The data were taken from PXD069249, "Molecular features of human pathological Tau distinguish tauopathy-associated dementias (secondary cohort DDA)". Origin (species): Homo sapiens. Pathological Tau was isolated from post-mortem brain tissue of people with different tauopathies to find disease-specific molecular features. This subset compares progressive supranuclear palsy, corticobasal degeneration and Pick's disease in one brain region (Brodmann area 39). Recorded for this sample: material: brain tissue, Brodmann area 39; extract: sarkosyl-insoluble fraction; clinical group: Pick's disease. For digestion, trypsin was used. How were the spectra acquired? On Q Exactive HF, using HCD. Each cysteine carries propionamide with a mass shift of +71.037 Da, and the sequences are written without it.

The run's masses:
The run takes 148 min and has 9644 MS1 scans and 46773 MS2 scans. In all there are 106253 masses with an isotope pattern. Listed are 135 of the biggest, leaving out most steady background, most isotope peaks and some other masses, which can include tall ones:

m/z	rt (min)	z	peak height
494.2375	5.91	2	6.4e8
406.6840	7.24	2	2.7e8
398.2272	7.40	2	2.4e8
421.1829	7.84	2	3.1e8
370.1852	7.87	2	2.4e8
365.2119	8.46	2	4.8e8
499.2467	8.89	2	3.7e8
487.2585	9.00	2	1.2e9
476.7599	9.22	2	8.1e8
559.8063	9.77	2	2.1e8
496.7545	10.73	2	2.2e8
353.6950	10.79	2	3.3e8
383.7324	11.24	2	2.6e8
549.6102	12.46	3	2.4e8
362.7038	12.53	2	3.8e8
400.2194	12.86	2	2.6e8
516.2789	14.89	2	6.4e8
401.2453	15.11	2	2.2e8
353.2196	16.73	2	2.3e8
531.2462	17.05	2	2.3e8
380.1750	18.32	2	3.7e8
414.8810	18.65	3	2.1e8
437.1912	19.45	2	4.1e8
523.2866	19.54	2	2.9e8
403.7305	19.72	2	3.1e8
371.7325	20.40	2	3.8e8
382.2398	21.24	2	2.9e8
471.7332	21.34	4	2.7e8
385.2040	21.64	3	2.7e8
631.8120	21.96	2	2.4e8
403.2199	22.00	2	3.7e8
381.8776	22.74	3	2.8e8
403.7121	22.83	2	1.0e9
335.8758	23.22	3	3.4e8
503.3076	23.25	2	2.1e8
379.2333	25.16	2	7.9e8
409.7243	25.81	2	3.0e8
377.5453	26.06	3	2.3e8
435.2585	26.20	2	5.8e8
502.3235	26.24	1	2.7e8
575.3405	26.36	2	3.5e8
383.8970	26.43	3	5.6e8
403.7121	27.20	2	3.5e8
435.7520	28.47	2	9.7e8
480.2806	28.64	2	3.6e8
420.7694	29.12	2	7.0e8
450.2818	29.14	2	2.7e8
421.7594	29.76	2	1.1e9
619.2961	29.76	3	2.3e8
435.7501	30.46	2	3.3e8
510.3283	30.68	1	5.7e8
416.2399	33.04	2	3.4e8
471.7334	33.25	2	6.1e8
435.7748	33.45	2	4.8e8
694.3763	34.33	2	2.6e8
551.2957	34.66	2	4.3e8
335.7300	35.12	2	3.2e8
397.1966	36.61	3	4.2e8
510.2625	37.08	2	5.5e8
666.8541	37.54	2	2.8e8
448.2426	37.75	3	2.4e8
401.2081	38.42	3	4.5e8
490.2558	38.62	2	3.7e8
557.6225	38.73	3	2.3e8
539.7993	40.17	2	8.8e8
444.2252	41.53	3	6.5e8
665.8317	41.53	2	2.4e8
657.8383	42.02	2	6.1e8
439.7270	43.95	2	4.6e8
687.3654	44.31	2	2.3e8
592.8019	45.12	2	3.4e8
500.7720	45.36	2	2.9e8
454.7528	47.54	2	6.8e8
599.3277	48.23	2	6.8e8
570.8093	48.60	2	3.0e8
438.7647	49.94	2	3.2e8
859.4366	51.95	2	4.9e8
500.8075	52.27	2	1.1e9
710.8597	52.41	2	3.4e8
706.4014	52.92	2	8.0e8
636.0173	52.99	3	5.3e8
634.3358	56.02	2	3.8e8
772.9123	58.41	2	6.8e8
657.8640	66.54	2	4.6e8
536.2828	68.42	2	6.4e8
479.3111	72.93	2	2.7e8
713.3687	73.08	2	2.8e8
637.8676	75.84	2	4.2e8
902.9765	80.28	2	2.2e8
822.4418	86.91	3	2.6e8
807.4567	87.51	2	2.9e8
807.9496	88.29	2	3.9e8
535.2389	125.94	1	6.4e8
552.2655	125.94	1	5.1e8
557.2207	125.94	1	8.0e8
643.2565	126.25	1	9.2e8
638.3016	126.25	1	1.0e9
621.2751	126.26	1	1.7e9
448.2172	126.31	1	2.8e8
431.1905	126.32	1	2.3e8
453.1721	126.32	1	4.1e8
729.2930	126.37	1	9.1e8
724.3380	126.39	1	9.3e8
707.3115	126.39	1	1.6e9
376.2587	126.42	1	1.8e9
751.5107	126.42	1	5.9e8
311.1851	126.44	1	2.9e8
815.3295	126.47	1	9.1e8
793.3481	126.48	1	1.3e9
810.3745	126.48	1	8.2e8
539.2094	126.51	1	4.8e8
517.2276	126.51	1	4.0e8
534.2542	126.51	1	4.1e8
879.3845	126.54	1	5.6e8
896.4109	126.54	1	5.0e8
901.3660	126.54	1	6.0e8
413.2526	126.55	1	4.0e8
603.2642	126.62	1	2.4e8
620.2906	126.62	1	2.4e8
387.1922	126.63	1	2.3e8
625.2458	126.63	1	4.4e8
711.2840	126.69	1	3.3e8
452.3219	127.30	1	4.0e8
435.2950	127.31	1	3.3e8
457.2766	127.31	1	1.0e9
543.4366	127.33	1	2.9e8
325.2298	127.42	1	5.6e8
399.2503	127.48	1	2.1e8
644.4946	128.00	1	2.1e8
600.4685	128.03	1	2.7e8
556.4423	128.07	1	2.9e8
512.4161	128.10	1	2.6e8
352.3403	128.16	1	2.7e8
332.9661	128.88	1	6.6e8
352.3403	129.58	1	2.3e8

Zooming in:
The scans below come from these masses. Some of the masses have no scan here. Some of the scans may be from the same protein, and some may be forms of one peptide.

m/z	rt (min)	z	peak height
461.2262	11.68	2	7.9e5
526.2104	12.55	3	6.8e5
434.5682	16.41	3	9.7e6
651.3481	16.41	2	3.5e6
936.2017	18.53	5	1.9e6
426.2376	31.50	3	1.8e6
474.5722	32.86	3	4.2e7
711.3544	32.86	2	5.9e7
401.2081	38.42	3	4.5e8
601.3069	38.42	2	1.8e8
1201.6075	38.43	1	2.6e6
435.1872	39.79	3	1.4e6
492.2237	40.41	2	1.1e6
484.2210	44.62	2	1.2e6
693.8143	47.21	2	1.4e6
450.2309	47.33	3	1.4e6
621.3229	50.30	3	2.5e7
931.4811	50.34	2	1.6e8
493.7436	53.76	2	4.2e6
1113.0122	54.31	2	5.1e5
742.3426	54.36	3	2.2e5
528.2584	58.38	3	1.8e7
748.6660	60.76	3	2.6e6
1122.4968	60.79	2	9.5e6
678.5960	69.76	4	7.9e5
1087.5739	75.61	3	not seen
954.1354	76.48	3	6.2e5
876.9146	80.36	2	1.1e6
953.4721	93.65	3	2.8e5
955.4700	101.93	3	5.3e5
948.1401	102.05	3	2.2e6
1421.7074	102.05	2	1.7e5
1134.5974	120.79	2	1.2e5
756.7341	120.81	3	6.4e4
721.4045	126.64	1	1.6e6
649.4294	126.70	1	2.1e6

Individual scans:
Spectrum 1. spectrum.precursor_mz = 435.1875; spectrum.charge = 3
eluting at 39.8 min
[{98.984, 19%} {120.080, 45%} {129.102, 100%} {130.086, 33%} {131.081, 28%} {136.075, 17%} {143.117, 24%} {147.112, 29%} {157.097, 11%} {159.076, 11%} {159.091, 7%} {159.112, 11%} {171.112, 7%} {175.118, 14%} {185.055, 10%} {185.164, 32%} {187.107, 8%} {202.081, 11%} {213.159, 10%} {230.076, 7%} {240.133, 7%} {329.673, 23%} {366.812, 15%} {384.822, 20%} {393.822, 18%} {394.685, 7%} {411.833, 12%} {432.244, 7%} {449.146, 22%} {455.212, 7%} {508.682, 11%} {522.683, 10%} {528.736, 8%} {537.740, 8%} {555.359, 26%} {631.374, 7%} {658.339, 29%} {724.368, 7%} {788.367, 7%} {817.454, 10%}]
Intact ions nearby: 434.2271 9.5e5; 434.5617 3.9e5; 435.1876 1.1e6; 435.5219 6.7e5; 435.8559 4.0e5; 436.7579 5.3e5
Candidate: DNAGAATEEFIK + a calcium ion in place of two protons (+37.947 Da) (site open) (prob. 40%)
Marked peaks: {"120.080": "immonium F", "129.102": "y1-H2O", "130.086": "y1-NH3", "147.112": "y1", "202.081": "a2", "230.076": "b2", "528.736": "y10-H2O^2", "537.740": "y10^2"}

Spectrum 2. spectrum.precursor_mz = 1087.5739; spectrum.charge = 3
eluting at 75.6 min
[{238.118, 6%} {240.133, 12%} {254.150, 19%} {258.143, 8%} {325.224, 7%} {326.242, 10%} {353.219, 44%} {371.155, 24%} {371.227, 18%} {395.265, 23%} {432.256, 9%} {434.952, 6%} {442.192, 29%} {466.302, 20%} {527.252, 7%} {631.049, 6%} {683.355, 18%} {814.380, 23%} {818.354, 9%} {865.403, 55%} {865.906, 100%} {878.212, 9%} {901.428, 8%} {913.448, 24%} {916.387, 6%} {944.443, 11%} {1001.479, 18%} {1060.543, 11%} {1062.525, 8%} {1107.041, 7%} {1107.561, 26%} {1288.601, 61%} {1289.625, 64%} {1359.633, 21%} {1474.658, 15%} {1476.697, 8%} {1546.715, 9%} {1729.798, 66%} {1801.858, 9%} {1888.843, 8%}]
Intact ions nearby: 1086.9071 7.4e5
Candidate: AGAHLQGGAKRVIISAPSADAPMFVMGVNHEK as its M+1 isotope (prob. 90%)
Marked peaks: {"258.143": "y2-H2O", "326.242": "int(VII)", "371.155": "int(PSAD)", "442.192": "int(PSADA)", "527.252": "y4", "683.355": "y6", "814.380": "y7", "865.403": "y16^2", "865.906": "y16^2 isotope", "913.448": "y8", "944.443": "y18^2", "1060.543": "y9", "1107.041": "y21^2", "1288.601": "y11", "1359.633": "y12", "1474.658": "y13", "1729.798": "y16"}

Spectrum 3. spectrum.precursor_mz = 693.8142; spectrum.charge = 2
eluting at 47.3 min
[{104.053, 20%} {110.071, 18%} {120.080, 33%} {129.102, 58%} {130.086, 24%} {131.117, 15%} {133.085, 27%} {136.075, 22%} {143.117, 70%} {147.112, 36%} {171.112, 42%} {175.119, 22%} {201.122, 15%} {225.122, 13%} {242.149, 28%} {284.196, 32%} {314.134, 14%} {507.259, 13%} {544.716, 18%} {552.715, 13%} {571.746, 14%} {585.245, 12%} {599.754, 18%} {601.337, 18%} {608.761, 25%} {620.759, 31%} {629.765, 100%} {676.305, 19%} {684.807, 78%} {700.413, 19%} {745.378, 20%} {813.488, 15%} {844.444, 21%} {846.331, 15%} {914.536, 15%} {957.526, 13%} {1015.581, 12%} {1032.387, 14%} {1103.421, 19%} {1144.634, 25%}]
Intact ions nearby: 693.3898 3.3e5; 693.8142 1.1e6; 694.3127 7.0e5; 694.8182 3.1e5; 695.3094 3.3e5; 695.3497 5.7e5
Candidate: GILAADESVGSMAK with a calcium ion in place of two protons (+37.947 Da); the site is not settled (prob. 40%)
Marked peaks: {"104.053": "immonium M", "129.102": "y1-H2O", "130.086": "y1-NH3", "143.117": "a2", "147.112": "y1", "171.112": "b2", "201.122": "y2-NH3", "284.196": "b3", "599.754": "y12-H2O^2", "608.761": "y12^2", "684.807": "prec-H2O^2", "1032.387": "y10", "1103.421": "y11"}

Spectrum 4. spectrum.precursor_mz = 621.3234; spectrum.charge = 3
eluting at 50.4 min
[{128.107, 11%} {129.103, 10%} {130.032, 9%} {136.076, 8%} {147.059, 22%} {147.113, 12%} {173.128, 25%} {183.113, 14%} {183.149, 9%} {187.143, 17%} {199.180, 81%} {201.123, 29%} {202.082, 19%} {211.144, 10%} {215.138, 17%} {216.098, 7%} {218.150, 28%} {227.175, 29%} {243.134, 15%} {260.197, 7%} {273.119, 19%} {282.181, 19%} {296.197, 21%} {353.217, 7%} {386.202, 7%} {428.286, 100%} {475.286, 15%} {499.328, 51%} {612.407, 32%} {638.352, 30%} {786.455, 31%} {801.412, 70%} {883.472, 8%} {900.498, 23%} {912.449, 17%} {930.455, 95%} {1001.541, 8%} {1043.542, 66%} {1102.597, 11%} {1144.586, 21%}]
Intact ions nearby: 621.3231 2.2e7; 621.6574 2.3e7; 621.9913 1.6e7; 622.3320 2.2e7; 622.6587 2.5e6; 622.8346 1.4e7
Candidate: IISNASCTTNCLAPLAK (prob. 99%)
Marked peaks: {"129.103": "y1-H2O", "147.113": "y1", "183.149": "int(PL-CO)", "199.180": "a2", "201.123": "y2-NH3", "202.082": "int(SN)", "211.144": "int(PL)", "216.098": "int(TN)", "218.150": "y2", "227.175": "b2", "273.119": "int(SNA)", "282.181": "int(LAP)", "296.197": "b3-H2O", "353.217": "int(APLA)", "386.202": "int(ISNA)", "428.286": "y4", "499.328": "y5", "612.407": "y6", "786.455": "y7", "883.472": "y8-NH3", "900.498": "y8", "1001.541": "y9", "1102.597": "y10"}

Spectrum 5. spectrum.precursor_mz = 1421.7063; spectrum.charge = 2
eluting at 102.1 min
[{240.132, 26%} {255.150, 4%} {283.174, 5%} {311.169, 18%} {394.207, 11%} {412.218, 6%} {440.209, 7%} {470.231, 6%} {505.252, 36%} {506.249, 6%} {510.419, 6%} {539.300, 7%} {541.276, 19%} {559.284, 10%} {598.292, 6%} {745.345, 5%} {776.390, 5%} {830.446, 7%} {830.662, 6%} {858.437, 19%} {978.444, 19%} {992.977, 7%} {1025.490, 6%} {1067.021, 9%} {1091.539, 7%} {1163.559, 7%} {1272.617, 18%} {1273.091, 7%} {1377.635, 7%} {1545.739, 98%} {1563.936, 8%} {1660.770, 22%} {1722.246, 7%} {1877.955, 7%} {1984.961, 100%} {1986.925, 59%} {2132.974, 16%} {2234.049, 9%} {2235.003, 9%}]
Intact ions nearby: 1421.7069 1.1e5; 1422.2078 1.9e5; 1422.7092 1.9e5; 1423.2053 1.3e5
Candidate: WLPAAATFPVQDPASGAALGMVADCGVR (prob. 90%)
Marked peaks: {"240.132": "int(PAA)", "311.169": "int(PAAA)", "412.218": "int(PAAAT)", "440.209": "int(PVQD)", "505.252": "y4", "539.300": "b5", "559.284": "int(PAAATF)", "830.446": "a8", "858.437": "b8", "978.444": "y9", "992.977": "y20^2", "1091.539": "y10", "1272.617": "y13-H2O", "1377.635": "y14", "1545.739": "y16", "1660.770": "y17", "1984.961": "y20"}

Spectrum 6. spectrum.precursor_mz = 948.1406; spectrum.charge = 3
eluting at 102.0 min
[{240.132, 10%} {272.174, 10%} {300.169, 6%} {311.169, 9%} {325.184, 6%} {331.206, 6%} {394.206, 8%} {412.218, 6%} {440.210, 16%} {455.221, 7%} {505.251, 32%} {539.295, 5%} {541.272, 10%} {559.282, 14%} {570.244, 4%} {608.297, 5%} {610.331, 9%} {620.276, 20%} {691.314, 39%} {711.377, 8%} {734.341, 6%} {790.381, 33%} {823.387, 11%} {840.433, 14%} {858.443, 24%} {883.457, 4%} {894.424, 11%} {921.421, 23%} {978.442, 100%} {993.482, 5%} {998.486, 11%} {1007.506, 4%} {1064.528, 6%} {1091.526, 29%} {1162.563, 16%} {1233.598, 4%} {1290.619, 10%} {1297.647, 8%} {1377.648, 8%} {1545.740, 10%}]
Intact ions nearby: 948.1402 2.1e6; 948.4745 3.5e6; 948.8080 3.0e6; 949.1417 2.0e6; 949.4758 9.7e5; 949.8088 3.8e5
Same neutral mass as scan 5, in a different charge state and at about the same time. Shared peaks include scan 5's b5, b8, y4, y9, y10, y14 and y16.
Candidate: WLPAAATFPVQDPASGAALGMVADCGVR (prob. 99%)
Marked peaks: {"240.132": "int(PAA)", "272.174": "a2", "300.169": "b2", "311.169": "int(PAAA)", "325.184": "int(PVQ)", "331.206": "y3", "412.218": "int(PAAAT)", "440.210": "int(PVQD)", "455.221": "int(PASGAA)", "505.251": "y4", "539.295": "b5", "559.282": "int(PAAATF)", "608.297": "y12-H2O^2", "610.331": "b6", "620.276": "y5", "691.314": "y6", "711.377": "b7", "790.381": "y7", "840.433": "b8-H2O", "858.443": "b8", "921.421": "y8", "978.442": "y9", "1091.526": "y10", "1162.563": "y11", "1233.598": "y12", "1290.619": "y13", "1297.647": "b12", "1377.648": "y14", "1545.740": "y16"}

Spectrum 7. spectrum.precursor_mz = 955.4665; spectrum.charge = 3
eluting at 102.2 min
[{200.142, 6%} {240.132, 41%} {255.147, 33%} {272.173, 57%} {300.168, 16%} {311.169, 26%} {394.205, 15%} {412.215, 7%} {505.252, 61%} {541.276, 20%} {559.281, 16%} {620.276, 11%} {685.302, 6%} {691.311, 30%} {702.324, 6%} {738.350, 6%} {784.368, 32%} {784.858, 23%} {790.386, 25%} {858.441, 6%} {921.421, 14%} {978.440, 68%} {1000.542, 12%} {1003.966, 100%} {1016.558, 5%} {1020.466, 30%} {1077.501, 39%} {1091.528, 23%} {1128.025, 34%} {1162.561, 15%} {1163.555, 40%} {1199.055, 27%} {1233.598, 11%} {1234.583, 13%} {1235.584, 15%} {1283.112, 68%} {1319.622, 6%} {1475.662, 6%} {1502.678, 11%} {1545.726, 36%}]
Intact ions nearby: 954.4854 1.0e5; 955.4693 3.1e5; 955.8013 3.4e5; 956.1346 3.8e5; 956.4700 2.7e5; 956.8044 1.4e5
Compared with scan 6, this peptide measures about 21.98 Da heavier. Shared peaks include scan 6's y6, y7, y8, y9, y10, y11, y12 and y16. Shifted by that mass: scan 6's b12 to 1319.622.
Candidate: WLPAAATFPVQDPASGAALGMVADCGVR and a sodium ion in place of a proton (+21.982 Da), position not fixed by the fragments (prob. 90%)
Marked peaks: {"240.132": "int(PAA)", "272.173": "a2", "300.168": "b2", "311.169": "int(PAAA)", "412.215": "int(PAAAT)", "505.252": "y4", "559.281": "int(PAAATF)", "620.276": "y5", "691.311": "y6", "790.386": "y7", "858.441": "b8", "921.421": "y8", "978.440": "y9", "1003.966": "y20^2", "1077.501": "y21^2", "1091.528": "y10", "1128.025": "y22^2", "1162.561": "y11", "1163.555": "y23^2", "1199.055": "y24^2", "1233.598": "y12", "1234.583": "y25^2", "1283.112": "y26^2", "1319.622": "b12", "1545.726": "y16"}

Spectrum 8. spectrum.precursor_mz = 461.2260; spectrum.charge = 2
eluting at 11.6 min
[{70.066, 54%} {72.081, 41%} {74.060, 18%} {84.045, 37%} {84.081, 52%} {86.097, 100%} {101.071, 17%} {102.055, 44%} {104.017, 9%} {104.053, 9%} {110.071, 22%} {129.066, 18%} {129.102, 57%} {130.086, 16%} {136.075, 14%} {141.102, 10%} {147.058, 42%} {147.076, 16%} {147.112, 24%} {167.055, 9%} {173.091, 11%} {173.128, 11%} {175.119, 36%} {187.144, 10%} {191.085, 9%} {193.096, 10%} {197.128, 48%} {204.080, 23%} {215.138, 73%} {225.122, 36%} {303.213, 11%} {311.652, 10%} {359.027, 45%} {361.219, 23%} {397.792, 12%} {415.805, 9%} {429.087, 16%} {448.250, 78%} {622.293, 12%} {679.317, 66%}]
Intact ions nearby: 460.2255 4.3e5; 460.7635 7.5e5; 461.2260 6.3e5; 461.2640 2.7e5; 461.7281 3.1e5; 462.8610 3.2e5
Candidate: ELGCSSVR (prob. 99%)
Marked peaks: {"72.081": "immonium V", "84.045": "immonium E-H2O", "86.097": "immonium L/I", "102.055": "a1", "175.119": "y1", "215.138": "a2", "225.122": "b2-H2O", "311.652": "y5^2", "361.219": "y3", "448.250": "y4", "622.293": "y5", "679.317": "y6"}

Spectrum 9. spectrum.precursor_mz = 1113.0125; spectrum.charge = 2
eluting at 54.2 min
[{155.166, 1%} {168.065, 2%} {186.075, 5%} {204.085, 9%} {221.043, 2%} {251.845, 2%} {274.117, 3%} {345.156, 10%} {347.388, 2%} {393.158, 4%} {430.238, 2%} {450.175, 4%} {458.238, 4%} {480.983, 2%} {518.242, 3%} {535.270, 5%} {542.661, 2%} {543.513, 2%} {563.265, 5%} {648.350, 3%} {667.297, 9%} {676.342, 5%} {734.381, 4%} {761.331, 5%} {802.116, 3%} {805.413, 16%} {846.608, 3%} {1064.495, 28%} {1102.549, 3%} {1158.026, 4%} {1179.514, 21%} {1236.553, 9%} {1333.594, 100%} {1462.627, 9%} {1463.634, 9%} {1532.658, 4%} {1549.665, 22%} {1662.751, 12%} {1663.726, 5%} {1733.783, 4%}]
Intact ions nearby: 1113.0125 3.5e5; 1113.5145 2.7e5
Candidate: IGCFALSEPGN(deam)GSDAGAASTTAR (prob. 99%)
Marked peaks: {"345.156": "b3", "393.158": "int(CFA)", "430.238": "y4-H2O", "535.270": "a5", "563.265": "b5", "648.350": "a6", "667.297": "y15^2", "676.342": "b6", "734.381": "y8", "805.413": "y9", "1064.495": "y12", "1179.514": "y13", "1236.553": "y14", "1333.594": "y15", "1462.627": "y16", "1463.634": "y16 isotope", "1532.658": "y17-NH3", "1549.665": "y17", "1662.751": "y18", "1733.783": "y19"}

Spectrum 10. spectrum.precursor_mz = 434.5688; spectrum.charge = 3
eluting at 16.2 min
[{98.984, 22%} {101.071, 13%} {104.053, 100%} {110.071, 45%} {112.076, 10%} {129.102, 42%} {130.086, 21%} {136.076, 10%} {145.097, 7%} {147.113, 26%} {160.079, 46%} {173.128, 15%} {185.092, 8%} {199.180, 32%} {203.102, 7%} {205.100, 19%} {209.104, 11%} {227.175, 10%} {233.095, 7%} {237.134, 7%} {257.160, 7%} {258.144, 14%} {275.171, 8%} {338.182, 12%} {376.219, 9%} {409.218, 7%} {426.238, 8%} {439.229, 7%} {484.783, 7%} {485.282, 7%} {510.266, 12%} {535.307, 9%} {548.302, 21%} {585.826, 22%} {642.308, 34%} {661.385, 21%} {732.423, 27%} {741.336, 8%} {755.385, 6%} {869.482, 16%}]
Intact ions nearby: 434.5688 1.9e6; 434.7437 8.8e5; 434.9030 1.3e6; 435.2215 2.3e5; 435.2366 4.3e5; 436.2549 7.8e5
Candidate: MTTVHAITATQK (prob. 99%)
Marked peaks: {"101.071": "immonium Q", "104.053": "immonium M", "110.071": "immonium H", "129.102": "y1-H2O", "130.086": "y1-NH3", "147.113": "y1", "185.092": "int(TT-H2O)", "203.102": "int(TT)", "205.100": "a2", "209.104": "int(HA)", "233.095": "b2", "237.134": "int(VH)", "257.160": "y2-H2O", "258.144": "y2-NH3", "275.171": "y2", "338.182": "int(TVH)", "376.219": "y3", "409.218": "int(TVHA)", "426.238": "y8-H2O^2", "439.229": "int(TTVH)", "484.783": "y9^2", "485.282": "y9^2 isotope", "535.307": "y10^2", "548.302": "y5", "585.826": "y11^2", "661.385": "y6", "732.423": "y7", "869.482": "y8"}

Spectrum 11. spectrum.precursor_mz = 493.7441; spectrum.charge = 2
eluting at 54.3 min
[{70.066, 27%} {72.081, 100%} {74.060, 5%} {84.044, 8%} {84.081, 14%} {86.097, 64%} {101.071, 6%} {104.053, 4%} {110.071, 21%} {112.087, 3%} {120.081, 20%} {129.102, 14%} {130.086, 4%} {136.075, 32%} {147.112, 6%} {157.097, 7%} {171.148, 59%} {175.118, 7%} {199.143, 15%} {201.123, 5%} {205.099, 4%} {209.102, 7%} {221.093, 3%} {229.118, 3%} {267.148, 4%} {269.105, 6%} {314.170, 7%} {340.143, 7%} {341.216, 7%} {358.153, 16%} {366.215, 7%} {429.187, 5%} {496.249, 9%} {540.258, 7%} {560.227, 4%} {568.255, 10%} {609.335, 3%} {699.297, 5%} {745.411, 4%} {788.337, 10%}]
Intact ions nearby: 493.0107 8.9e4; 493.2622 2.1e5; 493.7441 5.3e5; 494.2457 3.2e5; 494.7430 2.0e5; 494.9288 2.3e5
Candidate: VVDLMAHMA (prob. 90%)
Marked peaks: {"72.081": "immonium V", "86.097": "immonium L/I", "104.053": "immonium M", "110.071": "immonium H", "171.148": "a2", "199.143": "b2", "201.123": "int(DL-CO)", "209.102": "int(AH)", "221.093": "y2", "229.118": "int(DL)", "269.105": "int(HM)", "314.170": "b3", "340.143": "y3-H2O", "358.153": "y3", "429.187": "y4", "560.227": "y5", "788.337": "y7"}

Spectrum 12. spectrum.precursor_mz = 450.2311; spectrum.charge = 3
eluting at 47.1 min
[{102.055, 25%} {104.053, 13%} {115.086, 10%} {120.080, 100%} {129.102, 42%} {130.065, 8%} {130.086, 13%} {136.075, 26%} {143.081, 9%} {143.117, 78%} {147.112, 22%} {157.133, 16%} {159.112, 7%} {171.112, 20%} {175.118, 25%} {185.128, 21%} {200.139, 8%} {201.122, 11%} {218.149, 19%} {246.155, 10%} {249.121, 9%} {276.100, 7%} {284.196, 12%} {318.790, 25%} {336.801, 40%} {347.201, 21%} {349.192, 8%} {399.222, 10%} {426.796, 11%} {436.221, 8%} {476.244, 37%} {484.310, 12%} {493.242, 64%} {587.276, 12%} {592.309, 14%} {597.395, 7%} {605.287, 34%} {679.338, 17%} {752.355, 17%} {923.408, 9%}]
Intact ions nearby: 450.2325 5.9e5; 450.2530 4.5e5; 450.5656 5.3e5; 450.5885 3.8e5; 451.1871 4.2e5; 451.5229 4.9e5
Candidate: GILAADESVGSMAK (prob. 99%)
Marked peaks: {"102.055": "immonium E", "104.053": "immonium M", "129.102": "y1-H2O", "130.086": "y1-NH3", "143.117": "a2", "147.112": "y1", "171.112": "b2", "200.139": "y2-H2O", "201.122": "y2-NH3", "218.149": "y2", "276.100": "int(GSM)", "284.196": "b3", "349.192": "y3", "436.221": "y4", "493.242": "y5", "592.309": "y6", "679.338": "y7", "923.408": "y9"}
Further peaks fit a co-eluting peptide: LKELIFEETAR (3+, m/z 450.25): y1 175.118, y2 246.155, y3 347.201, y4 476.244, b4 484.310, b5 597.395, y5 605.287, y6 752.355

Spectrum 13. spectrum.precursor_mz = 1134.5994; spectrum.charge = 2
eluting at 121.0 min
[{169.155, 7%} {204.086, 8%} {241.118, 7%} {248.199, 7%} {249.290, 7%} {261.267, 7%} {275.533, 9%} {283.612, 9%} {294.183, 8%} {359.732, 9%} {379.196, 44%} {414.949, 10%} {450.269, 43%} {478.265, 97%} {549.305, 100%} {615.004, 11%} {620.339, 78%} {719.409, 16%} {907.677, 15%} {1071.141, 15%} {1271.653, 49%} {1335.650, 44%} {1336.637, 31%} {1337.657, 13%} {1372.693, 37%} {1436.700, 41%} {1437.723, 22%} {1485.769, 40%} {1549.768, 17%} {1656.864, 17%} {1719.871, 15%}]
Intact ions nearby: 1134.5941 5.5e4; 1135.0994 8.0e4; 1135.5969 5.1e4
Candidate: (pyro)-QPIGVAAVITPWNFPSAM(ox)ITR (prob. 90%)
Marked peaks: {"294.183": "a3", "379.196": "b4", "450.269": "a5", "478.265": "b5", "549.305": "b6", "620.339": "b7", "719.409": "b8", "1271.653": "y11-CH4SO", "1335.650": "y11", "1372.693": "y12-CH4SO", "1436.700": "y12", "1549.768": "y13", "1719.871": "y15"}

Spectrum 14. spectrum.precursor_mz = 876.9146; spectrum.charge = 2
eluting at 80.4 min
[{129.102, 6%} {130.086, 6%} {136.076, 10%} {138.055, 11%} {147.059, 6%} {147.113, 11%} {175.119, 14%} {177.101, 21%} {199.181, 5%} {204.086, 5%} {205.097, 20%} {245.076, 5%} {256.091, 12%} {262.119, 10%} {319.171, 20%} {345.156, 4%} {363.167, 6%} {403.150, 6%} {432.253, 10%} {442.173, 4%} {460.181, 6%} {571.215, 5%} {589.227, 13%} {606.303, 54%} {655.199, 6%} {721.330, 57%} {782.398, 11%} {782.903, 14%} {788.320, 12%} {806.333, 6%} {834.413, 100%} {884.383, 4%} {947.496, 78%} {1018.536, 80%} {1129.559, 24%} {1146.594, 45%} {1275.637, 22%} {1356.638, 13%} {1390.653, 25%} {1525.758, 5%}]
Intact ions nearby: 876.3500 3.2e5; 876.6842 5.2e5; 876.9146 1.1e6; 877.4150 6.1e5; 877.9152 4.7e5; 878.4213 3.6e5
Candidate: GFGTDEQAIIDCLGSR (prob. 99%)
Marked peaks: {"175.119": "y1", "177.101": "a2", "205.097": "b2", "245.076": "int(DE)", "262.119": "b3", "319.171": "y3", "345.156": "b4-H2O", "363.167": "b4", "432.253": "y4", "460.181": "b5-H2O", "589.227": "b6-H2O", "606.303": "y5", "721.330": "y6", "788.320": "b8-H2O", "806.333": "b8", "834.413": "y7", "947.496": "y8", "1018.536": "y9", "1129.559": "y10-NH3", "1146.594": "y10", "1275.637": "y11", "1390.653": "y12"}

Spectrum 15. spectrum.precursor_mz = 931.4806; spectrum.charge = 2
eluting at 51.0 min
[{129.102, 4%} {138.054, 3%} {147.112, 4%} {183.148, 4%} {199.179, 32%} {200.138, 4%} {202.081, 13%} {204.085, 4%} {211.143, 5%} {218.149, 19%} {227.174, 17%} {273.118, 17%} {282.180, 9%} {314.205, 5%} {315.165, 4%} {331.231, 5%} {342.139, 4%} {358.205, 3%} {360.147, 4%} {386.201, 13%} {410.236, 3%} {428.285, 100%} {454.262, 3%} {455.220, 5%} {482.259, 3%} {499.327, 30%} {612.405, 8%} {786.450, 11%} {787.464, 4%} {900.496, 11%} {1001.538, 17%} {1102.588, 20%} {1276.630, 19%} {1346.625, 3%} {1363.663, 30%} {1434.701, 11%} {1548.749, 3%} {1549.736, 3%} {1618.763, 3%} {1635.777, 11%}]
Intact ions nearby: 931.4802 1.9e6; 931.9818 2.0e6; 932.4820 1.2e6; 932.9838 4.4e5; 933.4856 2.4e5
Same neutral mass as scan 4, in a different charge state. Shared peaks include scan 4's y1, y2, y4, y6, y7, y8, y9 and y10.
Candidate: IISNASCTTNCLAPLAK (prob. 99%)
Marked peaks: {"129.102": "y1-H2O", "147.112": "y1", "183.148": "int(PL-CO)", "199.179": "a2", "200.138": "y2-H2O", "202.081": "int(SN)", "211.143": "int(PL)", "218.149": "y2", "227.174": "b2", "273.118": "int(SNA)", "282.180": "int(LAP)", "314.205": "b3", "315.165": "int(ISN)", "331.231": "y3", "360.147": "int(SNAS)", "386.201": "int(ISNA)", "410.236": "b4-H2O", "428.285": "y4", "482.259": "b5-NH3", "612.405": "y6", "786.450": "y7", "900.496": "y8", "1001.538": "y9", "1102.588": "y10", "1276.630": "y11", "1363.663": "y12", "1434.701": "y13", "1548.749": "y14", "1635.777": "y15"}

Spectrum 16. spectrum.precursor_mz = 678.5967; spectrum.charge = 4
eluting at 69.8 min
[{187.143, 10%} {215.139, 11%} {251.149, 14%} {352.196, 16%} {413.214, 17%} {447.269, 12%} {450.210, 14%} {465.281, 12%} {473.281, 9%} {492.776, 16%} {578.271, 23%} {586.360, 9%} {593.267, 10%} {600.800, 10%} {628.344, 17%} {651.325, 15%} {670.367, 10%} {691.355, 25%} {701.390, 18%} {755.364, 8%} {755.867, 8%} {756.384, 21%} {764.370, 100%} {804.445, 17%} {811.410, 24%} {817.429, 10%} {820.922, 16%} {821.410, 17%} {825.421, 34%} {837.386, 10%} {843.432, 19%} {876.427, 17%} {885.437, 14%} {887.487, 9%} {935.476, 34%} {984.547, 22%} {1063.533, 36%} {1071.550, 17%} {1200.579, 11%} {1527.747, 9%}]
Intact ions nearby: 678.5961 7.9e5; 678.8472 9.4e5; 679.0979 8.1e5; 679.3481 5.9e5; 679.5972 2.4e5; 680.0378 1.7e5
Candidate: LHTIYQSVELPETHQMLLQTCR (prob. 99%)
Marked peaks: {"187.143": "int(TI-CO)", "215.139": "int(TI)", "251.149": "b2", "352.196": "b3", "413.214": "b7-H2O^2", "447.269": "b4-H2O", "450.210": "y3", "465.281": "b4", "578.271": "y4", "593.267": "int(PETHQ)", "600.800": "y9^2", "628.344": "b5", "651.325": "y10^2", "691.355": "y5", "755.364": "y12-H2O^2", "755.867": "y12-NH3^2", "756.384": "b13^2", "764.370": "y12^2", "804.445": "y6", "820.922": "y13^2", "825.421": "b7-H2O", "843.432": "b7", "876.427": "y14-H2O^2", "885.437": "y14^2", "935.476": "y7", "1063.533": "y8", "1071.550": "b9", "1200.579": "y9", "1527.747": "y12"}

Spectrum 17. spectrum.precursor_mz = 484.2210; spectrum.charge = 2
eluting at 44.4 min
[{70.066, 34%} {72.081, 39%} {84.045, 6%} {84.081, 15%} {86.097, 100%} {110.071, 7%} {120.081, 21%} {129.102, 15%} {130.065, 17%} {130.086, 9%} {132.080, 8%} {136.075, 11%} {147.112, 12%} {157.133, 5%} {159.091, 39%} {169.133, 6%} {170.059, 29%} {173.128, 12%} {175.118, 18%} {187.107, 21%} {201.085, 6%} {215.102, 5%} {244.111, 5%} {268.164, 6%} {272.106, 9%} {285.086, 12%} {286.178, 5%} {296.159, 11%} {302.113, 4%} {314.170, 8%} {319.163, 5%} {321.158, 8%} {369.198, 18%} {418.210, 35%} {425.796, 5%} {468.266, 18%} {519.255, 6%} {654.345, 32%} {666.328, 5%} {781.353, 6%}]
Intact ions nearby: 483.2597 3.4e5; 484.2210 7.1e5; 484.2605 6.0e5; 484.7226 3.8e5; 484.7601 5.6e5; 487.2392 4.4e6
Candidate: WDFTPCK (prob. 99%)
Marked peaks: {"70.066": "immonium P", "84.081": "immonium K-NH3", "120.081": "immonium F", "129.102": "y1-H2O", "130.086": "y1-NH3", "147.112": "y1", "159.091": "immonium W", "302.113": "b2", "321.158": "y2", "418.210": "y3", "519.255": "y4", "666.328": "y5", "781.353": "y6"}

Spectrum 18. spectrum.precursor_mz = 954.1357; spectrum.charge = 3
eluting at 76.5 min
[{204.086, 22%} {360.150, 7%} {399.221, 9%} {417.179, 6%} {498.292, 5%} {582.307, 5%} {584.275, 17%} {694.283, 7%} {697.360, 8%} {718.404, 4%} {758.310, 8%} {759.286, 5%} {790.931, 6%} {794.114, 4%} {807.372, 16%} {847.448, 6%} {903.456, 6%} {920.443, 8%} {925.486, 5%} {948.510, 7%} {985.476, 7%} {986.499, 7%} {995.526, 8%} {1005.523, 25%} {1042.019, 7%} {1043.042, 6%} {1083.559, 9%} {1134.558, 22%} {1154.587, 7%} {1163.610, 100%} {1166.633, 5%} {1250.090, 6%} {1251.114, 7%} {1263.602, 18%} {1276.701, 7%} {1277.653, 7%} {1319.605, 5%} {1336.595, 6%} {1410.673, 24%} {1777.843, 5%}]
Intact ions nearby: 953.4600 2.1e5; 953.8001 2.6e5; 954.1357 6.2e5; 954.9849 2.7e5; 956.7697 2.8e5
Candidate: GSNTCELIFEDCKIPAANILGHENK as its M+2 isotope (prob. 90%)
Marked peaks: {"360.150": "b4", "417.179": "int(CEL)", "582.307": "y11^2", "584.275": "y5", "697.360": "y6", "758.310": "b7-H2O", "759.286": "b7-NH3", "847.448": "y15^2", "903.456": "y16-NH3^2", "985.476": "y17^2", "995.526": "y9", "1042.019": "y18^2", "1154.587": "y20-NH3^2", "1163.610": "y11", "1276.701": "y12"}

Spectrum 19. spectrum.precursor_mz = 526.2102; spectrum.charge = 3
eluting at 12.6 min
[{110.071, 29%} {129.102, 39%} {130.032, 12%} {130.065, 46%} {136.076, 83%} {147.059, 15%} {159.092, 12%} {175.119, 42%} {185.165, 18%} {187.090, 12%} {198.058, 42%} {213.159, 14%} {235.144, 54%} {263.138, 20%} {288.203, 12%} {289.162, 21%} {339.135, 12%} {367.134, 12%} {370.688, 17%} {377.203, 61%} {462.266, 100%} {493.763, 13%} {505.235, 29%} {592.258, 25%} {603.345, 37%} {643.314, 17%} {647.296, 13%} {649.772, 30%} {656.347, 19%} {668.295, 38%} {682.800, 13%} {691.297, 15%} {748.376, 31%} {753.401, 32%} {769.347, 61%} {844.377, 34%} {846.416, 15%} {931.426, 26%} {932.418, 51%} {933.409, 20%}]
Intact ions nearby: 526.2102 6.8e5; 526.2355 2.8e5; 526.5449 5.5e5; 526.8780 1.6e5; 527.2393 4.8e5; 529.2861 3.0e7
Candidate: unknown

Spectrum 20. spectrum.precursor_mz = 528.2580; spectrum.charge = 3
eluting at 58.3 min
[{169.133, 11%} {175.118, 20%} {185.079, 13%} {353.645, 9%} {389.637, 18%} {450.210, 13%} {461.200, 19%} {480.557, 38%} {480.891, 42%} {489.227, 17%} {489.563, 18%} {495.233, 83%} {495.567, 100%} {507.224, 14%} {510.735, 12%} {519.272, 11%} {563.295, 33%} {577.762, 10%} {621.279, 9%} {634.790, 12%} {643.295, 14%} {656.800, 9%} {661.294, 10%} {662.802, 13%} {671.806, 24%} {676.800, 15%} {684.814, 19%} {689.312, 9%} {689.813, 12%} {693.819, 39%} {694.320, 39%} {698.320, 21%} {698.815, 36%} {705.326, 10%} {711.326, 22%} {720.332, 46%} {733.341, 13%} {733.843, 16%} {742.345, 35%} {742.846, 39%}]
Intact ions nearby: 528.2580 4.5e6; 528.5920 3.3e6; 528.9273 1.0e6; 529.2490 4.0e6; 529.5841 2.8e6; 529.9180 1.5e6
Candidate: VPTANVSVVDLTCR and a calcium ion in place of two protons (+37.947 Da), position not fixed by the fragments (prob. 40%)
Marked peaks: {"169.133": "a2", "175.118": "y1", "450.210": "y3", "495.233": "y13^3", "495.567": "y13^3 isotope", "563.295": "y4", "643.295": "y11^2", "684.814": "y12-H2O^2", "693.819": "y12^2", "694.320": "y12^2 isotope", "733.341": "y13-H2O^2", "733.843": "y13-H2O^2 isotope", "742.345": "y13^2", "742.846": "y13^2 isotope"}

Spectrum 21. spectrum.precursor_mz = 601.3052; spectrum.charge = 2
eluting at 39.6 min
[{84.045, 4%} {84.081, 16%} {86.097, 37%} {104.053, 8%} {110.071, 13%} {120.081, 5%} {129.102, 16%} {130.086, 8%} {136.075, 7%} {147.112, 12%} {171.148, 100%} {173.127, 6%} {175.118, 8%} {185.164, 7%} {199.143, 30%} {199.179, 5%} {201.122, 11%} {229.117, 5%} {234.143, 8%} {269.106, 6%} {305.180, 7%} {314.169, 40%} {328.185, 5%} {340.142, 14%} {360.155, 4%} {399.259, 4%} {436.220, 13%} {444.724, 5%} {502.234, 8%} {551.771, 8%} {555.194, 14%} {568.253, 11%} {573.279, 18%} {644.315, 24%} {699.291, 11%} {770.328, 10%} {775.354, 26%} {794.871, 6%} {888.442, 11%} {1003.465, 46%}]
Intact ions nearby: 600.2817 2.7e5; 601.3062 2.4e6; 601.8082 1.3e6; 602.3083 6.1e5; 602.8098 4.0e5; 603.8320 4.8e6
Relative to scan 11, this peptide measures about 215.12 Da heavier. Shared peaks include scan 11's b2 and b3. Moved by the same mass: that scan's y2 to 436.220 (y4 here), y3 to 573.279 (y5 here), y4 to 644.315 (y6 here), y5 to 775.354 (y7 here), y7 to 1003.465 (y9 here).
Candidate: VVDLMAHMASK (prob. 99%)
Marked peaks: {"84.081": "immonium K-NH3", "86.097": "immonium L/I", "104.053": "immonium M", "110.071": "immonium H", "129.102": "y1-H2O", "130.086": "y1-NH3", "147.112": "y1", "171.148": "a2", "199.143": "b2", "201.122": "int(DL-CO)", "229.117": "int(DL)", "234.143": "y2", "269.106": "int(HM)", "305.180": "y3", "314.169": "b3", "328.185": "int(VDL)", "340.142": "int(MAH)", "360.155": "int(DLM)", "436.220": "y4", "444.724": "y8^2", "502.234": "y9^2", "551.771": "y10^2", "573.279": "y5", "644.315": "y6", "775.354": "y7", "888.442": "y8", "1003.465": "y9"}

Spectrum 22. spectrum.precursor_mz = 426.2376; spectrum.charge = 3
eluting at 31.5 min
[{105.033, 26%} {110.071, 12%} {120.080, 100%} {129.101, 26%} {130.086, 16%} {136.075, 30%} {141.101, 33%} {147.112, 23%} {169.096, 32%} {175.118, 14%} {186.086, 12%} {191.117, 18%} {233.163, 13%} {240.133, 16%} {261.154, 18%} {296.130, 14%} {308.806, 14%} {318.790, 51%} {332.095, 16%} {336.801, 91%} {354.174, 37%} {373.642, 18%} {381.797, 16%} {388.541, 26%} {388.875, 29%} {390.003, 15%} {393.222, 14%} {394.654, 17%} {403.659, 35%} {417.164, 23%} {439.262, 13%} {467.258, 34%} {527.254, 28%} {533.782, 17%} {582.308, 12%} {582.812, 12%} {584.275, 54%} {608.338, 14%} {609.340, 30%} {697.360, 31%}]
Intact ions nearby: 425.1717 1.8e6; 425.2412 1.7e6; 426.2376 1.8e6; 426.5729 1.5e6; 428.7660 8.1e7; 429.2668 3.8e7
Candidate: IPAANILGHENK (prob. 99%)
Marked peaks: {"110.071": "immonium H", "129.101": "y1-H2O", "130.086": "y1-NH3", "147.112": "y1", "240.133": "int(PAA)", "261.154": "y2", "354.174": "int(PAAN)", "388.541": "y11^3", "388.875": "y11^3 isotope", "439.262": "a5", "467.258": "b5", "527.254": "y4", "533.782": "y10^2", "582.308": "y11^2", "582.812": "y11^2 isotope", "584.275": "y5", "697.360": "y6"}

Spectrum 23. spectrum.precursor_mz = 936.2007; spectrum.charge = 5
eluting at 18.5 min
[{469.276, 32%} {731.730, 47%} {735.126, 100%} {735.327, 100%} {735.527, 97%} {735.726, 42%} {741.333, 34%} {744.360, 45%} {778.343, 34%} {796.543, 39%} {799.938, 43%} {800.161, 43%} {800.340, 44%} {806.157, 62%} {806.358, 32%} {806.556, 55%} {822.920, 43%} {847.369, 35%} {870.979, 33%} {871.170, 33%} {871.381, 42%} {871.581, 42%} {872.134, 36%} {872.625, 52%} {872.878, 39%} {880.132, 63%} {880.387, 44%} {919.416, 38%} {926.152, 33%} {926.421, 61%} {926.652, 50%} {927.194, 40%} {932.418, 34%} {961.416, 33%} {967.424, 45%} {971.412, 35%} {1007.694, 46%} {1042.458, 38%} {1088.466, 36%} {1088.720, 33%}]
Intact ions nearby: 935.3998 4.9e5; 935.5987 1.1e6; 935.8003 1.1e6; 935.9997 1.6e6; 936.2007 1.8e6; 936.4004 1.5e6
Candidate: no confident match

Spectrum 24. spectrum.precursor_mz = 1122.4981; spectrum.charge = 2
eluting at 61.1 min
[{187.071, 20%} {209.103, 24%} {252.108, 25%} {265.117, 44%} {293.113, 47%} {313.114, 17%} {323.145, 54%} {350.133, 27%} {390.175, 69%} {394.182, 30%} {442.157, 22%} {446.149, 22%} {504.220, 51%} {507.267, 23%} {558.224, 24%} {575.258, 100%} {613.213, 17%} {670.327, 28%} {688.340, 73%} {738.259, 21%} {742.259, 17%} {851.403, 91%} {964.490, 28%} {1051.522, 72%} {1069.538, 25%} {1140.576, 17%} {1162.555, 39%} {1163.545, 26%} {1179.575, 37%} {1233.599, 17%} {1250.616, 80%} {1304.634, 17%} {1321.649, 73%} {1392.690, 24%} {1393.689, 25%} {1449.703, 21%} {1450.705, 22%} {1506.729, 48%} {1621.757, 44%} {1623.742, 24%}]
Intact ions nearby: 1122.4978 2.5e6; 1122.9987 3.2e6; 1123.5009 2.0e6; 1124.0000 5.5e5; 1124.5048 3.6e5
Candidate: YEGSGEDGGAAAQSLYIANHAY (prob. 99%)
Marked peaks: {"187.071": "int(EG)", "209.103": "int(HA)", "252.108": "int(NH)", "265.117": "a2", "293.113": "b2", "323.145": "int(ANH)", "350.133": "b3", "390.175": "y3", "394.182": "int(ANHA)", "504.220": "y4", "558.224": "y5-NH3", "575.258": "y5", "688.340": "y6", "738.259": "b7", "851.403": "y7", "964.490": "y8", "1051.522": "y9", "1162.555": "y10-NH3", "1179.575": "y10", "1233.599": "y11-NH3", "1250.616": "y11", "1304.634": "y12-NH3", "1321.649": "y12", "1392.690": "y13", "1393.689": "y13 isotope", "1449.703": "y14", "1450.705": "y14 isotope", "1506.729": "y15", "1621.757": "y16"}

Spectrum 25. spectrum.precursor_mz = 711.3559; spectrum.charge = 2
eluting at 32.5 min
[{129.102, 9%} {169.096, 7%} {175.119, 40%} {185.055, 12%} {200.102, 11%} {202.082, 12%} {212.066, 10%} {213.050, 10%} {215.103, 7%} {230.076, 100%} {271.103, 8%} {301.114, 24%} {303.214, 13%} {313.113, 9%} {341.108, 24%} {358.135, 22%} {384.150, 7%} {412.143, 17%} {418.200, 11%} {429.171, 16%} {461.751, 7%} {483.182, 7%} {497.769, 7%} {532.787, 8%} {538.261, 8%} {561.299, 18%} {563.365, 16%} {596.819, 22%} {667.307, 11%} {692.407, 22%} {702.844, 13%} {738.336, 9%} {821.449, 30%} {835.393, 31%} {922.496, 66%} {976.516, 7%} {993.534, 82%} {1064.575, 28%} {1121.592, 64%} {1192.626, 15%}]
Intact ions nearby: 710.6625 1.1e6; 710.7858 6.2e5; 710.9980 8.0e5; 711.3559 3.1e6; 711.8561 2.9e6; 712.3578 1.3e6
Candidate: DNAGAATEEFIKR (prob. 99%)
Marked peaks: {"175.119": "y1", "200.102": "int(AGA)", "202.082": "a2", "212.066": "b2-H2O", "213.050": "b2-NH3", "230.076": "b2", "301.114": "b3", "303.214": "y2", "341.108": "b4-NH3", "358.135": "b4", "412.143": "b5-NH3", "429.171": "b5", "461.751": "y7^2", "483.182": "b6-NH3", "532.787": "y9^2", "561.299": "y10^2", "563.365": "y4", "596.819": "y11^2", "692.407": "y5", "702.844": "prec-NH3^2", "821.449": "y6", "922.496": "y7", "976.516": "y8-NH3", "993.534": "y8", "1064.575": "y9", "1121.592": "y10", "1192.626": "y11"}

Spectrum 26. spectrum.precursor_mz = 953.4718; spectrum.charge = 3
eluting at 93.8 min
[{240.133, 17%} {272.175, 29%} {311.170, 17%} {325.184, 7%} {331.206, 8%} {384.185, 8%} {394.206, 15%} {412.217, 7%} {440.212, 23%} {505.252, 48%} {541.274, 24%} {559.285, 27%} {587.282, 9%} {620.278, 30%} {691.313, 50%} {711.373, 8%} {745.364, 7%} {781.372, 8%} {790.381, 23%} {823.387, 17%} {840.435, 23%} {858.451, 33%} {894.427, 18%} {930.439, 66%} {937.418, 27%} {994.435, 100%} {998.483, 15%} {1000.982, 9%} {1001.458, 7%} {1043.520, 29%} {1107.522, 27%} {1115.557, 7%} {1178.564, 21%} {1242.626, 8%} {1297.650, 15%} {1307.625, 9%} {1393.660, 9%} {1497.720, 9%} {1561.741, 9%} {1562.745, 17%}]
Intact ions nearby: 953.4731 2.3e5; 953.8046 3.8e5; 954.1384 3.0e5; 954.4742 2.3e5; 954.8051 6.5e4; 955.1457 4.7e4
Against scan 6, this peptide measures about 15.99 Da heavier. The peaks in common include scan 6's b7, b8, b12, y3, y4, y5, y6 and y7. Moved by the same mass: that scan's y8 to 937.418, y9 to 994.435, y10 to 1107.522, y11 to 1178.564, y14 to 1393.660.
Candidate: WLPAAATFPVQDPASGAALGM(ox)VADCGVR (prob. 90%)
Marked peaks: {"240.133": "int(PAA)", "272.175": "a2", "311.170": "int(PAAA)", "325.184": "int(PVQ)", "331.206": "y3", "384.185": "int(PASGA)", "412.217": "int(PAAAT)", "440.212": "int(PVQD)", "505.252": "y4", "559.285": "int(PAAATF)", "620.278": "y5", "691.313": "y6", "711.373": "b7", "781.372": "y16^2", "790.381": "y7", "840.435": "b8-H2O", "858.451": "b8", "930.439": "y9-CH4SO", "937.418": "y8", "994.435": "y9", "1000.982": "y20^2", "1043.520": "y10-CH4SO", "1107.522": "y10", "1178.564": "y11", "1242.626": "y13-CH4SO", "1297.650": "b12", "1393.660": "y14", "1561.741": "y16"}

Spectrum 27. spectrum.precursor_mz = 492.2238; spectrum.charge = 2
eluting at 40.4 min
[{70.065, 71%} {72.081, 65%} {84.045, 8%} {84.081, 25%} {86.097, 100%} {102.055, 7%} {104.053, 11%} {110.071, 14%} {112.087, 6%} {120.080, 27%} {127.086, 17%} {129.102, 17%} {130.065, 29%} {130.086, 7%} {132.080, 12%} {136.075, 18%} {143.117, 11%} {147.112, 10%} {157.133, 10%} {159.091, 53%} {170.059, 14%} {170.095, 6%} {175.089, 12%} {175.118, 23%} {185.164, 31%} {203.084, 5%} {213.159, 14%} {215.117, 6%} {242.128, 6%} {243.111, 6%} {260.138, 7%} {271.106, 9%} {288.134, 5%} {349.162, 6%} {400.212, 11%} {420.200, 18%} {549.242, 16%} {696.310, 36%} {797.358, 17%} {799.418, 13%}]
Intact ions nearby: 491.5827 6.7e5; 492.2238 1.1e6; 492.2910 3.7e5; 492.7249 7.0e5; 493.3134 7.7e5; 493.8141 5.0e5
Candidate: WTFEACR (prob. 99%)
Marked peaks: {"84.045": "immonium E-H2O", "102.055": "immonium E", "112.087": "immonium R-NH3", "120.080": "immonium F", "159.091": "immonium W", "175.118": "y1", "260.138": "a2", "288.134": "b2", "349.162": "y2", "420.200": "y3", "549.242": "y4", "696.310": "y5", "797.358": "y6"}

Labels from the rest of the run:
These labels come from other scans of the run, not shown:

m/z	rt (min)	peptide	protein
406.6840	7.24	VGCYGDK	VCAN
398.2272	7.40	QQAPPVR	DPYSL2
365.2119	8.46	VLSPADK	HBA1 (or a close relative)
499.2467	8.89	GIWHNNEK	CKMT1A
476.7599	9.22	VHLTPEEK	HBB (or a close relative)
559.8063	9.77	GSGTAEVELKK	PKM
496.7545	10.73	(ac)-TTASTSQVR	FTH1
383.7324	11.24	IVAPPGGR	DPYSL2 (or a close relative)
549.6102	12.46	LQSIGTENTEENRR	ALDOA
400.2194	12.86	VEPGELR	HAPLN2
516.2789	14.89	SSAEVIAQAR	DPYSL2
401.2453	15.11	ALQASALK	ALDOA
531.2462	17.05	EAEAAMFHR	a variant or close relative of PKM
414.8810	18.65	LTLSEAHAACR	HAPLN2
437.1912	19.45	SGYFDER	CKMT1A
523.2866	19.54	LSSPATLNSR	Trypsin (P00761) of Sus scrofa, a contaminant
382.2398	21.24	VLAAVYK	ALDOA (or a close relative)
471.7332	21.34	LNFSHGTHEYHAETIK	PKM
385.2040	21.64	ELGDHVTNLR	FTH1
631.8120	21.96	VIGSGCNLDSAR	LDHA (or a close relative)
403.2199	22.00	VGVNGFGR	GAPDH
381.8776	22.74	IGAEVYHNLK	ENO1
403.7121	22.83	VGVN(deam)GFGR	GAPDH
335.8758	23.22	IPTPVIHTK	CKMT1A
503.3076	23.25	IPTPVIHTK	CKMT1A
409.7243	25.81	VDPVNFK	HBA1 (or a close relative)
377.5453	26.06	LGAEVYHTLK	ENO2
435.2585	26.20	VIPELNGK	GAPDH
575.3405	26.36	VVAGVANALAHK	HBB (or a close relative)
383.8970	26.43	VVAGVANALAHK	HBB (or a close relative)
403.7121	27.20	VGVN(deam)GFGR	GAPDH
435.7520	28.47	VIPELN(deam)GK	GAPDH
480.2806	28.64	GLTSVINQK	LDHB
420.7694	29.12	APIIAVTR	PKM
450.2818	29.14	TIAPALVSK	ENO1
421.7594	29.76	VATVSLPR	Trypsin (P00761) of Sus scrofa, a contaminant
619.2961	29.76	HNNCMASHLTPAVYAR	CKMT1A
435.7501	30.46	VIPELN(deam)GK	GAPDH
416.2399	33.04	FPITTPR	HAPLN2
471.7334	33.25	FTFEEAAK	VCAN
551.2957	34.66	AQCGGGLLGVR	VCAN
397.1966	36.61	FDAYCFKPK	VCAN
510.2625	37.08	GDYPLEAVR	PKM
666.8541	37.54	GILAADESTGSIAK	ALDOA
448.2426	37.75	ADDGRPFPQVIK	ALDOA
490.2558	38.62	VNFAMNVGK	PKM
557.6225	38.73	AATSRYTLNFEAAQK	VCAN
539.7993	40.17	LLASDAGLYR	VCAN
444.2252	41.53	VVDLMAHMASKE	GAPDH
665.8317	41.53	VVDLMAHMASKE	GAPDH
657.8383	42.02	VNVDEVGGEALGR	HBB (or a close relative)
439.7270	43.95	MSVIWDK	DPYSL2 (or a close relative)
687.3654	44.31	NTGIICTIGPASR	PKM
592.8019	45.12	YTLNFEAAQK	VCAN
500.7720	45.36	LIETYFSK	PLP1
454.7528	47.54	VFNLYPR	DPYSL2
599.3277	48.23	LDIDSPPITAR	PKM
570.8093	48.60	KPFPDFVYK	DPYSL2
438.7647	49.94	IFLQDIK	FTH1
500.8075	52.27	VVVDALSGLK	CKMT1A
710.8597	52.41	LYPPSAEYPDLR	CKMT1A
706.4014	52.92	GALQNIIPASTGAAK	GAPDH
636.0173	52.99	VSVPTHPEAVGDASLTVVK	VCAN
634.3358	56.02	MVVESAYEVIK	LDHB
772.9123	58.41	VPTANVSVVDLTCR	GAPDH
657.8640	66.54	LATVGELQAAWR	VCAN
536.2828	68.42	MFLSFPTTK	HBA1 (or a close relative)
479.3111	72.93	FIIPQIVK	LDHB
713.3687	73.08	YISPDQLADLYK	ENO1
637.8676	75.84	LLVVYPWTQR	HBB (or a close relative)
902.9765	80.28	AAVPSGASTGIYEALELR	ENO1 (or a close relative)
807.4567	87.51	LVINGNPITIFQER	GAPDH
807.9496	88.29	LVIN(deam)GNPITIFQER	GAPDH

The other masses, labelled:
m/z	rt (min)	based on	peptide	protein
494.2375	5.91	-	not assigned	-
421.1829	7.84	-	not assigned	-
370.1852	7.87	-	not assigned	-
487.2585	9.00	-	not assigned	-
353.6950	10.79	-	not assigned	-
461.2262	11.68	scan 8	ELGCSSVR	FN3KRP
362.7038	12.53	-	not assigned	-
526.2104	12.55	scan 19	not assigned	-
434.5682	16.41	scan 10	MTTVHAITATQK	GAPDH
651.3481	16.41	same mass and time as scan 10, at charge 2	MTTVHAITATQK	GAPDH
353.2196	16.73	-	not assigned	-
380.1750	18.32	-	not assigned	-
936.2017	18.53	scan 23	not assigned	-
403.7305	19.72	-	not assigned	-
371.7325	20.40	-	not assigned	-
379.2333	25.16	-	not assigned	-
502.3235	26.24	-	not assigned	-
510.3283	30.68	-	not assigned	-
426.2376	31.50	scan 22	IPAANILGHENK	IVD
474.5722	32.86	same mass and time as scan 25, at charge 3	DNAGAATEEFIKR	ALDOC
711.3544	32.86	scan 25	DNAGAATEEFIKR	ALDOC
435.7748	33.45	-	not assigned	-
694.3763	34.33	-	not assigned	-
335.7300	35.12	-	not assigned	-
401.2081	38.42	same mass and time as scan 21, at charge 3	VVDLMAHMASK	GAPDH
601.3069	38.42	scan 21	VVDLMAHMASK	GAPDH
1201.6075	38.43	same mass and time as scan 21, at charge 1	VVDLMAHMASK	GAPDH
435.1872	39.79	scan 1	DNAGAATEEFIK with a calcium ion in place of two protons (+37.947 Da) (unlocalised) (only a guess)	ALDOC, if the peptide is right
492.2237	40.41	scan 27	WTFEACR	NPTX1
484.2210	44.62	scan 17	WDFTPCK	ATP6V1A
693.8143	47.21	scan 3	GILAADESVGSMAK with a calcium ion in place of two protons (+37.947 Da) (unlocalised) (only a guess)	ALDOC, if the peptide is right
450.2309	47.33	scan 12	GILAADESVGSMAK	ALDOC
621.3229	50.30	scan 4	IISNASCTTNCLAPLAK	GAPDH
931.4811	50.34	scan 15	IISNASCTTNCLAPLAK	GAPDH
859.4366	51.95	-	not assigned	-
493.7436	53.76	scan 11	VVDLMAHMA	GAPDH
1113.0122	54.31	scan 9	IGCFALSEPGN(deam)GSDAGAASTTAR	ACADS
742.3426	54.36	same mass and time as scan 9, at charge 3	IGCFALSEPGN(deam)GSDAGAASTTAR	ACADS
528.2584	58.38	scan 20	VPTANVSVVDLTCR + a calcium ion in place of two protons (+37.947 Da) (site open) (only a guess)	GAPDH, if the peptide is right
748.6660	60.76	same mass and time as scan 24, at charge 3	YEGSGEDGGAAAQSLYIANHAY	ALDOC
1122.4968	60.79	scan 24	YEGSGEDGGAAAQSLYIANHAY	ALDOC
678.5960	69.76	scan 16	LHTIYQSVELPETHQMLLQTCR	ACADS
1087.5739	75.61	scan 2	AGAHLQGGAKRVIISAPSADAPMFVMGVNHEK as its M+1 isotope	GAPDH
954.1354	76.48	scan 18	GSNTCELIFEDCKIPAANILGHENK as its M+2 isotope	IVD
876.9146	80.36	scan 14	GFGTDEQAIIDCLGSR	ANXA11
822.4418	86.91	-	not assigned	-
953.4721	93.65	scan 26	WLPAAATFPVQDPASGAALGM(ox)VADCGVR	ALDH5A1
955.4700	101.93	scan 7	WLPAAATFPVQDPASGAALGMVADCGVR + a sodium ion in place of a proton (+21.982 Da) (site open)	ALDH5A1
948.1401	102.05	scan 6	WLPAAATFPVQDPASGAALGMVADCGVR	ALDH5A1
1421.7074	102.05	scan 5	WLPAAATFPVQDPASGAALGMVADCGVR	ALDH5A1
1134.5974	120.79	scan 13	(pyro)-QPIGVAAVITPWNFPSAM(ox)ITR	ALDH5A1
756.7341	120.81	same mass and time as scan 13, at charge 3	(pyro)-QPIGVAAVITPWNFPSAM(ox)ITR	ALDH5A1
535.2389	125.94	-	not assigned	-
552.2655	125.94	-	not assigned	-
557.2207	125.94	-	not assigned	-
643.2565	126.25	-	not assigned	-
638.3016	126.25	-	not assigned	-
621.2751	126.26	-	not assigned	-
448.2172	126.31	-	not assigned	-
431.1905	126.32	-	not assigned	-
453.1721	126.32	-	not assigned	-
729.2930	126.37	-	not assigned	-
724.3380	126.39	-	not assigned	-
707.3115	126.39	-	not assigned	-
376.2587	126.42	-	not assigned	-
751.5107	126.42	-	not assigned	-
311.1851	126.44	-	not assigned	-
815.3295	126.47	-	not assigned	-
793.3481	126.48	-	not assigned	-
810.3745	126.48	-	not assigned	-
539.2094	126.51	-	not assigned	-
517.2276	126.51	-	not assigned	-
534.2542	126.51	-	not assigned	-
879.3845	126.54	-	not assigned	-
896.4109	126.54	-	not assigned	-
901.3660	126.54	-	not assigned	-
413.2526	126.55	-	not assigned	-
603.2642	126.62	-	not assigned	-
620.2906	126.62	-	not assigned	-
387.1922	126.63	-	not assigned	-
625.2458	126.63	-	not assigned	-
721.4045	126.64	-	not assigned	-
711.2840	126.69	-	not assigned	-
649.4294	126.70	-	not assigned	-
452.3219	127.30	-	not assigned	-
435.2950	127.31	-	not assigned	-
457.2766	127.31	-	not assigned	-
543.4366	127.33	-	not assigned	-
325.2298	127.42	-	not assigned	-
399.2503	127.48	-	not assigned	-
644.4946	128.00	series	probably a PEG-type polymer or detergent, one of a series with steps of C2H4O	-
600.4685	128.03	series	probably a PEG-type polymer or detergent, one of a series with steps of C2H4O	-
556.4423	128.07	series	probably a PEG-type polymer or detergent, one of a series with steps of C2H4O	-
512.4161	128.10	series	probably a PEG-type polymer or detergent, one of a series with steps of C2H4O	-
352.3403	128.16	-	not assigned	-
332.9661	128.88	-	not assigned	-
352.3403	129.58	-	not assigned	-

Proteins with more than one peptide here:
- Scans 2, 4, 10, 11, 15 and 21: 5 peptides of Glyceraldehyde-3-phosphate dehydrogenase (GAPDH, P04406). These scans cover residues 108-139, 146-162, 175-186 and 324-334 of its 335 residues. Scan 20 may belong here too.
- Scans 5, 6, 7, 13 and 26: 2 peptides of Succinate-semialdehyde dehydrogenase, mitochondrial (ALDH5A1, P51649). These scans cover residues 69-96 and 193-213 of its 535 residues.
- Scans 9 and 16: 2 peptides of Short-chain specific acyl-CoA dehydrogenase, mitochondrial (ACADS, P16219). These scans cover residues 25-46 and 149-171 of its 412 residues.
- Scans 12, 24 and 25: 3 peptides of Fructose-bisphosphate aldolase C (ALDOC, P09972). These scans cover residues 29-42, 319-331 and 343-364 of its 364 residues. Scans 1 and 3 may belong here too.
- Scans 18 and 22: 2 peptides of Isovaleryl-CoA dehydrogenase, mitochondrial (IVD, P26440). These scans cover residues 250-274 of its 426 residues.